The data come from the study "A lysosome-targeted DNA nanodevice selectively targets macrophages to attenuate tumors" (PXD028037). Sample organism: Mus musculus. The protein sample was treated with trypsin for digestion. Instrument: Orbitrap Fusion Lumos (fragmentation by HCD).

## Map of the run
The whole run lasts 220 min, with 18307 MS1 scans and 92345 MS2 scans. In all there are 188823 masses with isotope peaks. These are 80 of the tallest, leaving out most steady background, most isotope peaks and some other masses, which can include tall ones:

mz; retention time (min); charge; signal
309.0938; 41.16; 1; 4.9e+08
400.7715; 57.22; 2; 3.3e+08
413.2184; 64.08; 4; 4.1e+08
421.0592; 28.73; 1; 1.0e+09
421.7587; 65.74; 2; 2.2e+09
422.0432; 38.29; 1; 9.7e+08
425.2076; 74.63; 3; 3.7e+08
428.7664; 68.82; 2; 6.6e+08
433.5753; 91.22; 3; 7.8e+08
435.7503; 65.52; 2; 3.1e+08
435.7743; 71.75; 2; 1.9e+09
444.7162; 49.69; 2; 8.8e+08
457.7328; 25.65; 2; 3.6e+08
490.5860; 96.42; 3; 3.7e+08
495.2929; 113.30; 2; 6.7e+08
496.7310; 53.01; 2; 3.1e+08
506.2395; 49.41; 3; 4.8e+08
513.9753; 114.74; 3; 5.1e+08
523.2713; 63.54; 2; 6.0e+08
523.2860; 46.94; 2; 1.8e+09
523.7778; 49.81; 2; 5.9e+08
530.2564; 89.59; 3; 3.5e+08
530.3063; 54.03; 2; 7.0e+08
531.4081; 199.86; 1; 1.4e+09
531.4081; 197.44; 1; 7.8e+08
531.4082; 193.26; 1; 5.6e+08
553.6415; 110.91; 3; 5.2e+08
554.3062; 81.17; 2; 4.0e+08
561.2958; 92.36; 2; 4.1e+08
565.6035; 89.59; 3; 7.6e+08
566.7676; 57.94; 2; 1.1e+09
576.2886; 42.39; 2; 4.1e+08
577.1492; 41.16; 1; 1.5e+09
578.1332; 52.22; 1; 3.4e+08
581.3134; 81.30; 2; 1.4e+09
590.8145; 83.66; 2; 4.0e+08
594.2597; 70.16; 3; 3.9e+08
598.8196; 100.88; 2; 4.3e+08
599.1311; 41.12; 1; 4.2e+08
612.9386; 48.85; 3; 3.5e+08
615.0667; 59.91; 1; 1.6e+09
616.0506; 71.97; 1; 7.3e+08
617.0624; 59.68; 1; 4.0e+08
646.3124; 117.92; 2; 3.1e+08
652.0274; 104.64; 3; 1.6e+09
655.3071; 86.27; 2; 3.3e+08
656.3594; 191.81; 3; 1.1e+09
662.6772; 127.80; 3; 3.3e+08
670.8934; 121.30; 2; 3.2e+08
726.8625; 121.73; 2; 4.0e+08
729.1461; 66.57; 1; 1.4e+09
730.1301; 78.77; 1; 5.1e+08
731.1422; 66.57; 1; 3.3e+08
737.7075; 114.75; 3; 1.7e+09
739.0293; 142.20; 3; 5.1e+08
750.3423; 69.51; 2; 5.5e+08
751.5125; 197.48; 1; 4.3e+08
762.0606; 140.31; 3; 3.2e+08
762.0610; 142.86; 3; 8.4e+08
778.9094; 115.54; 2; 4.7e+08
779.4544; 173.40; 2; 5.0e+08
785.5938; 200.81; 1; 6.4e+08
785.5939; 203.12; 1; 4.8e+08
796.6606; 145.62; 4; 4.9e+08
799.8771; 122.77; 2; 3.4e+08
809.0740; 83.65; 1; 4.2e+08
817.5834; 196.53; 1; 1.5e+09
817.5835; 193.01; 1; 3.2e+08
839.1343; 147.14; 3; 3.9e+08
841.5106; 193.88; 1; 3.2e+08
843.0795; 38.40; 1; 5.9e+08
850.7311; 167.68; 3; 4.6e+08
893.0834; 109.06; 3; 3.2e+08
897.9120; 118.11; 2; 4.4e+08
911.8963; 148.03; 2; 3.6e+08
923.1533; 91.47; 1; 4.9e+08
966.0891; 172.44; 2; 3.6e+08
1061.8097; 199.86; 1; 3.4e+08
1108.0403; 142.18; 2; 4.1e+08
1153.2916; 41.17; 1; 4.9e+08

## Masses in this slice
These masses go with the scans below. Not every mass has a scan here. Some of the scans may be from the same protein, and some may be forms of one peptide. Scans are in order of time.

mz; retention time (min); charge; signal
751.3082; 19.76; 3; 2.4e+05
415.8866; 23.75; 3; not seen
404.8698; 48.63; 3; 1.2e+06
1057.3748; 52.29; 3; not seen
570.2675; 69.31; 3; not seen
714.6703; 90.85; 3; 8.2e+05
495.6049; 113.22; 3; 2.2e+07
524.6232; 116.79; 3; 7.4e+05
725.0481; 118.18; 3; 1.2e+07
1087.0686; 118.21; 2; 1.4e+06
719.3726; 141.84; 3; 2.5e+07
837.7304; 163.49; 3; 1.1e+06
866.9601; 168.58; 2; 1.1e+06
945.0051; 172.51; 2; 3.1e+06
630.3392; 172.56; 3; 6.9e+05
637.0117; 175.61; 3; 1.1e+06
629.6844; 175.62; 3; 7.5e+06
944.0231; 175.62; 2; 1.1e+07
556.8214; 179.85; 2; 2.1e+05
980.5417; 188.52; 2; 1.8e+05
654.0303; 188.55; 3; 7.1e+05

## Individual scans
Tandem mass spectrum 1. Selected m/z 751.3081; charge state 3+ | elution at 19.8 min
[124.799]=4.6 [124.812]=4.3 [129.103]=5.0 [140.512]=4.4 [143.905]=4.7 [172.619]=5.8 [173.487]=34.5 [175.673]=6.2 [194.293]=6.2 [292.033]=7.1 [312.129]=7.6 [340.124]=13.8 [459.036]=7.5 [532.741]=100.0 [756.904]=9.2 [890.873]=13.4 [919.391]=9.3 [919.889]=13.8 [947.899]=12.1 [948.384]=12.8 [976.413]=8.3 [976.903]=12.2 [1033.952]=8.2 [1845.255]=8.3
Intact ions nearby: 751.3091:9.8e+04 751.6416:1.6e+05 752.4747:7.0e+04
Annotated peaks:
y18^2 13C: 919.89
b5-H2O: 340.12
y17^2: 890.87
y19^2: 947.90
y18^2: 919.39
y20^2: 976.41
y1-H2O: 129.10
Best candidate: EGGGGGGGGGGEEEEEEEASSEKK
Confidence in the match: low, 60%
Alternatives: n/a
Protein: Expressed sequence AA414768 (AA414768, A0ABJ3HP67), if the peptide is right

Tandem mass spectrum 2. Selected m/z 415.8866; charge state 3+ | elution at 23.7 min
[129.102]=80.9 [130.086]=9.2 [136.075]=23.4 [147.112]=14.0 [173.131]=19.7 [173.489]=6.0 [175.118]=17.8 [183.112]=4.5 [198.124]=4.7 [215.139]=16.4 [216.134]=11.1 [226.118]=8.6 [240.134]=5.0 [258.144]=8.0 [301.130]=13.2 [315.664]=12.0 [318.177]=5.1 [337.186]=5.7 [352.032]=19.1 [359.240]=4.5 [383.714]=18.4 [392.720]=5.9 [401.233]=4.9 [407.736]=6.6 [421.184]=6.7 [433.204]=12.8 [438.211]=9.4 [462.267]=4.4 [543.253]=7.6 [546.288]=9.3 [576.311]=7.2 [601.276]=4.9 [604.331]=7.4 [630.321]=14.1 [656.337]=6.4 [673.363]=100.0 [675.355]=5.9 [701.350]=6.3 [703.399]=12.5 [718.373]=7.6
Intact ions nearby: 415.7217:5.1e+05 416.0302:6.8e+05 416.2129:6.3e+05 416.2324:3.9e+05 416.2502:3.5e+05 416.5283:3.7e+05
Annotated peaks:
y6: 673.36
y1: 175.12
a2: 215.14
y5: 576.31
y6-NH3: 656.34
y7-NH3^2: 392.72
y6^2: 337.19
y7^2: 401.23
y4: 462.27
Best candidate: LEDSKPNSSLR
Confidence in the match: high, 99%
Alternatives: n/a
Protein: Expressed sequence AA414768 (AA414768, A0ABJ3HP67)

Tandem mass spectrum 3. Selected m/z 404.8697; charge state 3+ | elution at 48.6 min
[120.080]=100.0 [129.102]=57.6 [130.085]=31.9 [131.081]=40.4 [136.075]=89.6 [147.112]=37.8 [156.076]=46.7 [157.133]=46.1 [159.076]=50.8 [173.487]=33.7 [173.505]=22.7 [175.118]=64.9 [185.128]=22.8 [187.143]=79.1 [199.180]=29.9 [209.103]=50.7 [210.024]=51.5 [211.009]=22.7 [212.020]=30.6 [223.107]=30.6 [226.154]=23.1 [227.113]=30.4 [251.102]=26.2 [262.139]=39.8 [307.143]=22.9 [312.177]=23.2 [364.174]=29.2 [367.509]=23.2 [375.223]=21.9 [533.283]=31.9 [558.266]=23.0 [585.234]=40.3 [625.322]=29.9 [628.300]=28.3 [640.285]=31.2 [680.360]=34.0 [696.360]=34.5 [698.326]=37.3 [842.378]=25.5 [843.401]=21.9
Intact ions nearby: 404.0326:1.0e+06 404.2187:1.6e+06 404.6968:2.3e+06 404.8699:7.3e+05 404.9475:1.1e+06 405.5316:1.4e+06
Annotated peaks:
Imm-F: 120.08
y1-H2O: 129.10
y1: 147.11
y1-NH3: 130.09
y5: 640.29
y7: 842.38
y2: 307.14
Best candidate: KEITTFEGC[Carbamidomethyl]K
Confidence in the match: medium, 65%
Alternatives: n/a
Protein: RNA-binding protein 28 (Rbm28, Q8CGC6), if the peptide is right

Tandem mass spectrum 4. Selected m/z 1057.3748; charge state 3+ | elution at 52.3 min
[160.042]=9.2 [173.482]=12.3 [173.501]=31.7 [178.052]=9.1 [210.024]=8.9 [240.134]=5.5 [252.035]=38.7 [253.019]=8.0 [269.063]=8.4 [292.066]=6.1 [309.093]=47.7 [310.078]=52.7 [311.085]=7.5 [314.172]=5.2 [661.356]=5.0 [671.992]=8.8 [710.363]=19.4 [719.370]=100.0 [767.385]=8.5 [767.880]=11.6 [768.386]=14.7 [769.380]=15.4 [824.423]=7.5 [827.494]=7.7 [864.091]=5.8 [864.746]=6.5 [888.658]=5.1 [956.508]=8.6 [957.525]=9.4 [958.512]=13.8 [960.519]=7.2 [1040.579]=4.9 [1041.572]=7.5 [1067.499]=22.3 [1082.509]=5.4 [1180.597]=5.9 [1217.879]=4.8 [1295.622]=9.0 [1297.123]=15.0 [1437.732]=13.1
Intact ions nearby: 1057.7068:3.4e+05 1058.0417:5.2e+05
Annotated peaks: no assignments
Best candidate: no reliable match

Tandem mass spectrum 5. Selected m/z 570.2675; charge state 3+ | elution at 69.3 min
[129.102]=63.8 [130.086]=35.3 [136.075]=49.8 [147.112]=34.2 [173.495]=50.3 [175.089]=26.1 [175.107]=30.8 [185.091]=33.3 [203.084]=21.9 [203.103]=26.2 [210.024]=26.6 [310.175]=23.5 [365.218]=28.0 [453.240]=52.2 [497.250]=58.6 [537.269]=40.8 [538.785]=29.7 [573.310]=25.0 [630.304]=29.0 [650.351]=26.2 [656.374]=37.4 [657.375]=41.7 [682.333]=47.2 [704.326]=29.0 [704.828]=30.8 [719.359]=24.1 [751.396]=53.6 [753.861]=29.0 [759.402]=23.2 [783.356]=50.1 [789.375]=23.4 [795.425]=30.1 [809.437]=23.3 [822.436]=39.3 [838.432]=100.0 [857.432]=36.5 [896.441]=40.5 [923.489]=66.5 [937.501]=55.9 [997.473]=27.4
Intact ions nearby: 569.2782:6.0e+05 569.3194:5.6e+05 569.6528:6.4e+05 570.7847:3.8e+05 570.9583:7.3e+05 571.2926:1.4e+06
Annotated peaks:
y11^2 13C: 704.83
y12^2: 753.86
y11^2: 704.33
y8: 997.47
a2: 175.09
y13^2: 789.38
b2: 203.08
Best candidate: MAVSWHHDENLVDR
Confidence in the match: fairly high, 90%
Alternatives: n/a
Protein: Alpha-ketoglutarate-dependent dioxygenase FTO (Fto, Q8BGW1)

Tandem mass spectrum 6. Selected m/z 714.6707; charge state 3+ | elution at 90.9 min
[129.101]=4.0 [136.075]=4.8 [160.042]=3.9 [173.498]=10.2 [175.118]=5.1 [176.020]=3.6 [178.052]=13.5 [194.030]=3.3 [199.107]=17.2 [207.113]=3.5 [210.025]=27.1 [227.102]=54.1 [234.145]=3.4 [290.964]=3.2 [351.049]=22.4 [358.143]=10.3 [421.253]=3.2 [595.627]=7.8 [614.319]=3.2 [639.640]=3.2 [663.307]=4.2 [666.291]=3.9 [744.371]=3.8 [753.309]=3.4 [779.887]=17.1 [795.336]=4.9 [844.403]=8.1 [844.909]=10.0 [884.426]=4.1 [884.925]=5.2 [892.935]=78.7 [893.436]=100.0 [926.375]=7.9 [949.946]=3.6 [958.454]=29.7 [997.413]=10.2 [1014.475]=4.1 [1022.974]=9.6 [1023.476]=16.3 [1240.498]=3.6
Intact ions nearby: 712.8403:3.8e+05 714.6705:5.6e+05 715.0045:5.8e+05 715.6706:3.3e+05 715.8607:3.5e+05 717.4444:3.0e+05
Annotated peaks:
y15^2 13C: 893.44
y15^2: 892.94
b2: 227.10
y16^2: 958.45
a2: 199.11
y13^2: 779.89
y17^2 13C: 1023.48
b3: 358.14
y14^2 13C: 844.91
y17^2: 1022.97
y14^2: 844.40
y15^3: 595.63
y15-NH3^2 13C: 884.93
y1: 175.12
y15-NH3^2: 884.43
y17-NH3^2: 1014.48
y12^2: 744.37
y16-NH3^2: 949.95
y7^2: 421.25
y10^2: 614.32
Best candidate: PEMPEAMEQEEVNIPSRR
Confidence in the match: high, 99%
Alternatives: n/a
Protein: Isoform 2 of Methionine adenosyltransferase 2 subunit beta (Mat2b, Q99LB6-2)

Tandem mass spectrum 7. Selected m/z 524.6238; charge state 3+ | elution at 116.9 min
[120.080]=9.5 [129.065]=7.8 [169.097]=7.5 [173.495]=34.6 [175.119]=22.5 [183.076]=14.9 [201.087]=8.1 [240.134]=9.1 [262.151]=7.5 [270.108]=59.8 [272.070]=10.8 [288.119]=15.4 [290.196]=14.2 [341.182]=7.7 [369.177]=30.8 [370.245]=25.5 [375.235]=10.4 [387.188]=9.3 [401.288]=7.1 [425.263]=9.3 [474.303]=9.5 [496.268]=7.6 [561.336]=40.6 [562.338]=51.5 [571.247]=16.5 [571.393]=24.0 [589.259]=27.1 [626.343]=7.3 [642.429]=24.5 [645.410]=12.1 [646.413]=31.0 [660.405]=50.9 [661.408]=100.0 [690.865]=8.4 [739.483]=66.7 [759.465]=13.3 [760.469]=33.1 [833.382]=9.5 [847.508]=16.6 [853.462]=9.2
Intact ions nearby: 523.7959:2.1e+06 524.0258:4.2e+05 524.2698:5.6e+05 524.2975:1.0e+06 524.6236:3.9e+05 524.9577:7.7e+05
Annotated peaks:
y7: 739.48
b6: 589.26
y7^2: 370.25
y6: 642.43
y5: 571.39
y1: 175.12
b6-H2O: 571.25
Imm-F: 120.08
b8: 833.38
int(PAA): 240.13
b14-NH3^2: 690.87
y3: 401.29
Best candidate: NKDSGSPFPAAVILR
Confidence in the match: fairly high, 90%
Alternatives: n/a
Protein: Lymphokine-activated killer T-cell-originated protein kinase (Pbk, Q9JJ78)

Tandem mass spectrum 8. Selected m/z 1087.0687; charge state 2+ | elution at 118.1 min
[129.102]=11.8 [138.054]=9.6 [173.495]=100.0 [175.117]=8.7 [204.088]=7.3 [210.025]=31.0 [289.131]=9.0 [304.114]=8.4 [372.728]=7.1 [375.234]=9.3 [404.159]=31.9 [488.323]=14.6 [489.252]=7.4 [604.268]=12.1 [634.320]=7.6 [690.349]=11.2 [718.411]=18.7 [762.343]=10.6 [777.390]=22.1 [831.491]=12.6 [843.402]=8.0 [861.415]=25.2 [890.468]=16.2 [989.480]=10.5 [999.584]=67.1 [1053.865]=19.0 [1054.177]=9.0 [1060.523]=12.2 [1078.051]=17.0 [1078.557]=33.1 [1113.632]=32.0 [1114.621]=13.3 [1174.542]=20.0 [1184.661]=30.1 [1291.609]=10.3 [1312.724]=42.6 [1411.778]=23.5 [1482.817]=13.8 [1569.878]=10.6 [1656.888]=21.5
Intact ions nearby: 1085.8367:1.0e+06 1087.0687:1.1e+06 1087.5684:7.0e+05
Annotated peaks:
y9: 999.58
y12: 1312.72
precursor-NH3^2: 1078.56
y10: 1113.63
b3: 404.16
y11: 1184.66
b8: 861.42
y13: 1411.78
y16: 1656.89
b11: 1174.54
y6: 718.41
precursor-H2O^2: 1078.05
y4: 488.32
y14: 1482.82
y7: 831.49
b10: 1060.52
b5: 604.27
b7: 762.34
y15: 1569.88
b9: 989.48
y3: 375.23
b2: 289.13
y1: 175.12
b16^2: 843.40
Best candidate: C[Carbamidomethyl]KDISSAVQANPALTELSLR
Confidence in the match: high, 99%
Alternatives: n/a
Protein: Ribonuclease inhibitor (Rnh1, Q91VI7)

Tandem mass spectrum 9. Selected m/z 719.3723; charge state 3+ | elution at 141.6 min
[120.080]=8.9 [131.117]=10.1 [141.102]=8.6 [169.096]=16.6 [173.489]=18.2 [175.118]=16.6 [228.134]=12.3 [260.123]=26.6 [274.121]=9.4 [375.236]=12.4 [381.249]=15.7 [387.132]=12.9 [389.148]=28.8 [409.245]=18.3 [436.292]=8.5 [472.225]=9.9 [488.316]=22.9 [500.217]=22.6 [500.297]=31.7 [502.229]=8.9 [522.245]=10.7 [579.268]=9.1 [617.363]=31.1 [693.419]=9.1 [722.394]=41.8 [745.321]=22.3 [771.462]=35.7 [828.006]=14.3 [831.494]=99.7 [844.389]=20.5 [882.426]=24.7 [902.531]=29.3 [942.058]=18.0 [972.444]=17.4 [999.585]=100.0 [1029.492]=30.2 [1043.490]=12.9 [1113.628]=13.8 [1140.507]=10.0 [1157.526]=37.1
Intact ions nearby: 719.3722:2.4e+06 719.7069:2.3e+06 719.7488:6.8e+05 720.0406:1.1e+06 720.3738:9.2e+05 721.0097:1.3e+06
Compared with scan 8, this peptide measures about 17.03 Da lighter. The peaks in common include scan 8's y1, y3, y4, y7, y9 and y10. Moved by the same mass: that scan's b3 to 387.13, b7 to 745.32, b8 to 844.39, b9 to 972.44, b10 to 1043.49.
Annotated peaks:
y9: 999.59
y7: 831.49
b11: 1157.53
y9^2: 500.30
y5: 617.36
y8: 902.53
y4: 488.32
b4: 500.22
b7: 745.32
b8: 844.39
b9: 972.44
int(PA): 169.10
y1: 175.12
y10: 1113.63
b10: 1043.49
b3: 387.13
y3: 375.24
int(VQ): 228.13
b10^2: 522.25
b11-NH3: 1140.51
a4: 472.23
b11^2: 579.27
int(PA-CO): 141.10
Best candidate: C[Pyro-carbamidomethyl]KDISSAVQANPALTELSLR
Confidence in the match: medium, 70%
Alternatives: n/a
Protein: Ribonuclease inhibitor (Rnh1, Q91VI7), if the peptide is right

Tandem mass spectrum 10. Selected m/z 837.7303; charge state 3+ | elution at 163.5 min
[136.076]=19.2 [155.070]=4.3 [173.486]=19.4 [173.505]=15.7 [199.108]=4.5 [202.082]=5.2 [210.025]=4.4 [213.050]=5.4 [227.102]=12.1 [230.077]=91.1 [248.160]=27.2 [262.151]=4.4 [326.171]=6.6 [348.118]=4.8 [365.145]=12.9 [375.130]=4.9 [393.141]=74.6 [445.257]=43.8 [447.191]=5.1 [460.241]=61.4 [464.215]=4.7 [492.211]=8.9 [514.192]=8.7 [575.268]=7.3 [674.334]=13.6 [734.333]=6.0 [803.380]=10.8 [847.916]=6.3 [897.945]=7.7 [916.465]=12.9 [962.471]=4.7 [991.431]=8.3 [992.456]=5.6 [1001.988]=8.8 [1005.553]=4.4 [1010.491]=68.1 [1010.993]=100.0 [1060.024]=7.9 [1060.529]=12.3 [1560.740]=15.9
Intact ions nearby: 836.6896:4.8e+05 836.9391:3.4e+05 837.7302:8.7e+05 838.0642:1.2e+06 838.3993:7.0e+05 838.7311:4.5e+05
Annotated peaks:
y18^2 13C: 1010.99
b2: 230.08
b3: 393.14
y18^2: 1010.49
y4: 460.24
y2: 248.16
Imm-Y: 136.08
y6: 674.33
a3: 365.15
y8: 916.47
y19^2 13C: 1060.53
int(PE): 227.10
y7: 803.38
b4: 492.21
y18-NH3^2: 1001.99
y19^2: 1060.02
y5: 575.27
int(VPE): 326.17
y15^2: 847.92
b2-NH3: 213.05
a2: 202.08
b3-H2O: 375.13
a4: 464.22
int(PE-CO): 199.11
Best candidate: DNYVPEVSALDQEIIEVDPDTK, carrying a sodium ion in place of a proton (+21.982 Da) at an undetermined site
Confidence in the match: low, 40%
Alternatives: n/a
Protein: Small ribosomal subunit protein eS17 (Rps17, P63276), if the peptide is right

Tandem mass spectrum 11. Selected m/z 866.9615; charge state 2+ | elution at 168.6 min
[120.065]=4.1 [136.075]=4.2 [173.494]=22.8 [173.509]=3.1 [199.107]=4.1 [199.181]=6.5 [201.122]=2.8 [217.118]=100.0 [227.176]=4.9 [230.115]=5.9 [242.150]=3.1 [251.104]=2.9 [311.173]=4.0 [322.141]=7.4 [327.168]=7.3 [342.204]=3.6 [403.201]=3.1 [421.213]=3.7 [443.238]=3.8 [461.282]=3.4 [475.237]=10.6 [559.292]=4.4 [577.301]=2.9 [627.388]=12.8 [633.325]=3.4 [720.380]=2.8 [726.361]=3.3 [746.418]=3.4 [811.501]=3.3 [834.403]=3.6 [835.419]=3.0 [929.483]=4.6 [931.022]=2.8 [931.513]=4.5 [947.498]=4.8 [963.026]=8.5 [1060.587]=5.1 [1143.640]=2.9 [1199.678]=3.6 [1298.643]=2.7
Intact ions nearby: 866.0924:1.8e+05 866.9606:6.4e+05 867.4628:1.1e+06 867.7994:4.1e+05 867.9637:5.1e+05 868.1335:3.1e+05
Annotated peaks:
y2: 217.12
y3-H2O: 327.17
a2: 199.18
int(TQ): 230.12
b10: 1060.59
b2: 227.18
b9: 947.50
b9-H2O: 929.48
y2-H2O: 199.11
y1: 120.07
b3: 342.20
b7: 746.42
b6: 633.33
int(LQ): 242.15
int(SL): 201.12
Best candidate: LLDFGSLSNLQVTQPT
Confidence in the match: high, 99%
Alternatives: n/a
Protein: Small ribosomal subunit protein eS17 (Rps17, P63276)

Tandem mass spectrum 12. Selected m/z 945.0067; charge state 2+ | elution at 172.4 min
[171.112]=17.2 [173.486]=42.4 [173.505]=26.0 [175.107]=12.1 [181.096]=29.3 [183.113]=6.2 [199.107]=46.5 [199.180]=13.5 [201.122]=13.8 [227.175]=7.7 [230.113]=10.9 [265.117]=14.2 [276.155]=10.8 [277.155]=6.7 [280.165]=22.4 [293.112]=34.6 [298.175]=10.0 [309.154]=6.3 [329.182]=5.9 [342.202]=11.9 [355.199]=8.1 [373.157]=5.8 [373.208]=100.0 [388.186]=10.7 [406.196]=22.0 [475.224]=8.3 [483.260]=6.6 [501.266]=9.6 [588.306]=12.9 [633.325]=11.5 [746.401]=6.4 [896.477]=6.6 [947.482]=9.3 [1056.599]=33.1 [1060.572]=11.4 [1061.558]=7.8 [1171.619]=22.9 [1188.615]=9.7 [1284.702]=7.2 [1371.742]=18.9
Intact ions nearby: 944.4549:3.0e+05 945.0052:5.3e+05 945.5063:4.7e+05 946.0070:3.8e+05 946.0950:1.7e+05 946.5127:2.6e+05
Against scan 11, this peptide measures about 156.09 Da heavier. The peaks in common include scan 11's b2, b3, b6, b7, b9 and b10. Shifted by that mass: scan 11's y1 to 276.16 (y3 here), y2 to 373.21 (y4 here).
Annotated peaks:
y4: 373.21
int(PTV-H2O): 280.17
a2: 199.18
y2: 175.11
b3: 342.20
b6: 633.33
b10: 1060.57
y3: 276.16
int(PTV): 298.18
b11: 1188.62
y5: 501.27
b9: 947.48
y4-H2O: 355.20
b2: 227.18
y5-H2O: 483.26
b7: 746.40
int(QVT): 329.18
Best candidate: LLDFGSLSNLQVTQPTVG
Confidence in the match: high, 99%
Alternatives: n/a
Protein: Small ribosomal subunit protein eS17 (Rps17, P63276)

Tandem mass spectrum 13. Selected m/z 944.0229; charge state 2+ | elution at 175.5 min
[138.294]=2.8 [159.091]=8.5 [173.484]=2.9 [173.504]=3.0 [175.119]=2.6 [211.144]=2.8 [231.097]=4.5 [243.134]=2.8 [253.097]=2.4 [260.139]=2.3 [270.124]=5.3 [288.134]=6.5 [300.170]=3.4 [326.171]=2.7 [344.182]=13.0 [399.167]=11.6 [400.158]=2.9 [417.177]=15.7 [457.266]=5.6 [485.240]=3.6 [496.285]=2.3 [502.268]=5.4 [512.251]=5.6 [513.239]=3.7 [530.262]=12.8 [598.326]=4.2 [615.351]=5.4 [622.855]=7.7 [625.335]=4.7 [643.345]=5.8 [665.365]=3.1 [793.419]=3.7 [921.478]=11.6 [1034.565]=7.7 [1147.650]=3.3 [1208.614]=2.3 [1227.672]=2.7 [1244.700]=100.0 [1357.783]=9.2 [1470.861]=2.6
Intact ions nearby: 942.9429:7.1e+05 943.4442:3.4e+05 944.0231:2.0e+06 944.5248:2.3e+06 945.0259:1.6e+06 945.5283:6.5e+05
Annotated peaks:
y10: 1244.70
b3: 417.18
int(TEL): 344.18
b4: 530.26
b3-H2O: 399.17
y7: 921.48
y11: 1357.78
Imm-W: 159.09
y10^2: 622.86
y8: 1034.57
b2: 288.13
b5: 643.35
b4-H2O: 512.25
int(TELL): 457.27
a4: 502.27
a5: 615.35
b2-H2O: 270.12
b5-H2O: 625.34
int(TE): 231.10
y6: 793.42
y9: 1147.65
y5: 665.37
int(EL): 243.13
int(LP): 211.14
y10-NH3: 1227.67
int(TEL-H2O): 326.17
y12: 1470.86
y1: 175.12
a2: 260.14
Best candidate: WTELLPLIQQYEVVR
Confidence in the match: high, 99%
Alternatives: n/a
Protein: Ribonuclease inhibitor (Rnh1, Q91VI7)

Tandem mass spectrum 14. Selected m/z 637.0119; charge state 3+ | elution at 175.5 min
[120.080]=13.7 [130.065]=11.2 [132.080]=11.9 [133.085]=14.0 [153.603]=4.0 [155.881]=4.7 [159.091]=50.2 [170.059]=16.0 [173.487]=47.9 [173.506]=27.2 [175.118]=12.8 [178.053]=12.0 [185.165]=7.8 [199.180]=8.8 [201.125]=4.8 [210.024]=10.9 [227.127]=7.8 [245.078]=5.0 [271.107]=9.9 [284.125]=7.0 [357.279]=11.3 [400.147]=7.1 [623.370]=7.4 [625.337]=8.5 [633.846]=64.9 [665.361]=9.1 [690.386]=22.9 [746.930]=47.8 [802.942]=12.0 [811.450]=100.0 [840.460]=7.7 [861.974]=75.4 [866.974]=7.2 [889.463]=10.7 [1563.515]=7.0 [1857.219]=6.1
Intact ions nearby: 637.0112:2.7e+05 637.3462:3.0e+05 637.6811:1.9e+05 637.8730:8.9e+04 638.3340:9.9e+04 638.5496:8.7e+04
Annotated peaks:
y13^2: 811.45
y14^2: 861.97
y10^2: 633.85
Imm-W: 159.09
y12^2: 746.93
y11^2: 690.39
y1: 175.12
y13-NH3^2: 802.94
b5-H2O: 625.34
Best candidate: WTELLPLIQQYEVVR plus a sodium ion in place of a proton (+21.982 Da), site not determined
Confidence in the match: low, 40%
Alternatives: n/a
Protein: Ribonuclease inhibitor (Rnh1, Q91VI7), if the peptide is right

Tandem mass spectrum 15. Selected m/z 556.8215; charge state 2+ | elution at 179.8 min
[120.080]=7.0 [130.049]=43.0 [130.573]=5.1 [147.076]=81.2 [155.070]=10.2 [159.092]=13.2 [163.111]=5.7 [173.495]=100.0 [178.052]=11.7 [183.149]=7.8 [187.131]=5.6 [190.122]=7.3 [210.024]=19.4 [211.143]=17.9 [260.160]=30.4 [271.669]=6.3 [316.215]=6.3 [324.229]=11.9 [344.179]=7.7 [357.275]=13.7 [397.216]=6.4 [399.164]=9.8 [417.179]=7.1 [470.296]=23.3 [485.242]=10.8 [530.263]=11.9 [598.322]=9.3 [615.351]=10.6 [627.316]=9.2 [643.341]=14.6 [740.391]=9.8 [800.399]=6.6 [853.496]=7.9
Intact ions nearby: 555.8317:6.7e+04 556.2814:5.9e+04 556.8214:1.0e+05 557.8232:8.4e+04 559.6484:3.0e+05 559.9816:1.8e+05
Relative to scan 13, the neutral mass is about 774.40 Da lighter. Recurring here: scan 13's b3, b4 and b5. Moved by the same mass: that scan's y7 to 147.08 (y1 here), y8 to 260.16 (y2 here), y10 to 470.30 (y4 here).
Annotated peaks:
y1: 147.08
y1-NH3: 130.05
y2: 260.16
y4: 470.30
int(LP): 211.14
b5: 643.34
Imm-W: 159.09
int(LLP): 324.23
b4: 530.26
a5: 615.35
b6: 740.39
b3-H2O: 399.16
b7: 853.50
int(LP-CO): 183.15
int(TEL): 344.18
b3: 417.18
Best candidate: WTELLPLIQ
Confidence in the match: high, 99%
Alternatives: n/a
Protein: Ribonuclease inhibitor (Rnh1, Q91VI7)

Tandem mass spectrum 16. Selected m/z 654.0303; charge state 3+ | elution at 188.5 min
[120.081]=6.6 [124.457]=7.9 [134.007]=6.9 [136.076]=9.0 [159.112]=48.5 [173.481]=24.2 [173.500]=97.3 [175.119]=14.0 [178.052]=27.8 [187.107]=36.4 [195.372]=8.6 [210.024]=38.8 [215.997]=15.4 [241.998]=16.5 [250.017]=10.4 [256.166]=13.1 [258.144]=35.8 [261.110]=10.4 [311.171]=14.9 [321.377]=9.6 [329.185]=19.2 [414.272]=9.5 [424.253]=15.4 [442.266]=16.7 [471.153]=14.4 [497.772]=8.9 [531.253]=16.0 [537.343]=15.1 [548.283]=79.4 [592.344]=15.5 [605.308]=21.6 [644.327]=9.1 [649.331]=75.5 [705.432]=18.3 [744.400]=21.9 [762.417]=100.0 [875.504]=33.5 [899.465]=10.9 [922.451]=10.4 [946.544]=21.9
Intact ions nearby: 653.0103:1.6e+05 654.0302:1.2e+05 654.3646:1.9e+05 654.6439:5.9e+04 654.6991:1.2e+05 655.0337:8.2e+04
Annotated peaks:
y6: 762.42
y4: 548.28
y5: 649.33
a2: 159.11
b2: 187.11
b3: 258.14
y7: 875.50
y8: 946.54
y6-H2O: 744.40
b4: 329.19
b5: 442.27
y4-NH3: 531.25
b5-H2O: 424.25
b6-H2O: 537.34
b4-H2O: 311.17
y1: 175.12
int(AAL): 256.17
a5: 414.27
Imm-F: 120.08
Best candidate: SVAALLAGTTEAILTPFER
Confidence in the match: high, 99%
Alternatives: n/a
Protein: Mitochondrial nicotinamide adenine dinucleotide transporter SLC25A51 (Slc25a51, Q5HZI9)

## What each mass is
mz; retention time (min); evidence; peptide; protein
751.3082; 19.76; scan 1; EGGGGGGGGGGEEEEEEEASSEKK (uncertain); Expressed sequence AA414768 (A0ABJ3HP67), if the peptide is right
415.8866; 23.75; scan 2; LEDSKPNSSLR; Expressed sequence AA414768 (A0ABJ3HP67)
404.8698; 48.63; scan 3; KEITTFEGC[Carbamidomethyl]K (uncertain); Rbm28, if the peptide is right
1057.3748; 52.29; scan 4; unknown; -
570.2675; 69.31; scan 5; MAVSWHHDENLVDR; Fto
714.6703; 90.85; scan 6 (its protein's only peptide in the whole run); PEMPEAMEQEEVNIPSRR; Mat2b (rests on one peptide)
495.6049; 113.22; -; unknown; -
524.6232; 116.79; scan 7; NKDSGSPFPAAVILR; Pbk
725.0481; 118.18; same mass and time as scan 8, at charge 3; C[Carbamidomethyl]KDISSAVQANPALTELSLR; Rnh1
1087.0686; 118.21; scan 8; C[Carbamidomethyl]KDISSAVQANPALTELSLR; Rnh1
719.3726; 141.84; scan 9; C[Pyro-carbamidomethyl]KDISSAVQANPALTELSLR (uncertain); Rnh1, if the peptide is right
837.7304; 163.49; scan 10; DNYVPEVSALDQEIIEVDPDTK, carrying a sodium ion in place of a proton (+21.982 Da) at an undetermined site (only a guess); Rps17, if the peptide is right
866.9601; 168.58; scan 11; LLDFGSLSNLQVTQPT; Rps17
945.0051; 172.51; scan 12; LLDFGSLSNLQVTQPTVG; Rps17
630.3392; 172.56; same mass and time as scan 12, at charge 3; LLDFGSLSNLQVTQPTVG; Rps17
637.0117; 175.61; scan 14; WTELLPLIQQYEVVR and a sodium ion in place of a proton (+21.982 Da), position not fixed by the fragments (only a guess); Rnh1, if the peptide is right
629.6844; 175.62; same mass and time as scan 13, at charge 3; WTELLPLIQQYEVVR; Rnh1
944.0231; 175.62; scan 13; WTELLPLIQQYEVVR; Rnh1
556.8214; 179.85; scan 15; WTELLPLIQ; Rnh1
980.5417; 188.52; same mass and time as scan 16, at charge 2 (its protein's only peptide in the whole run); SVAALLAGTTEAILTPFER; Slc25a51 (rests on one peptide)
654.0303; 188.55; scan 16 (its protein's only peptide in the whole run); SVAALLAGTTEAILTPFER; Slc25a51 (rests on one peptide)

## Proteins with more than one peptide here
- Scans 8, 13 and 15: 3 peptides of Ribonuclease inhibitor (Rnh1, Q91VI7). These scans cover residues 15-29 and 40-59 of its 456 residues. Scans 9 and 14 may belong here too.
- Scans 11 and 12: 2 peptides of Small ribosomal subunit protein eS17 (Rps17, P63276). These scans cover residues 108-125 of its 135 residues. Scan 10 may belong here too.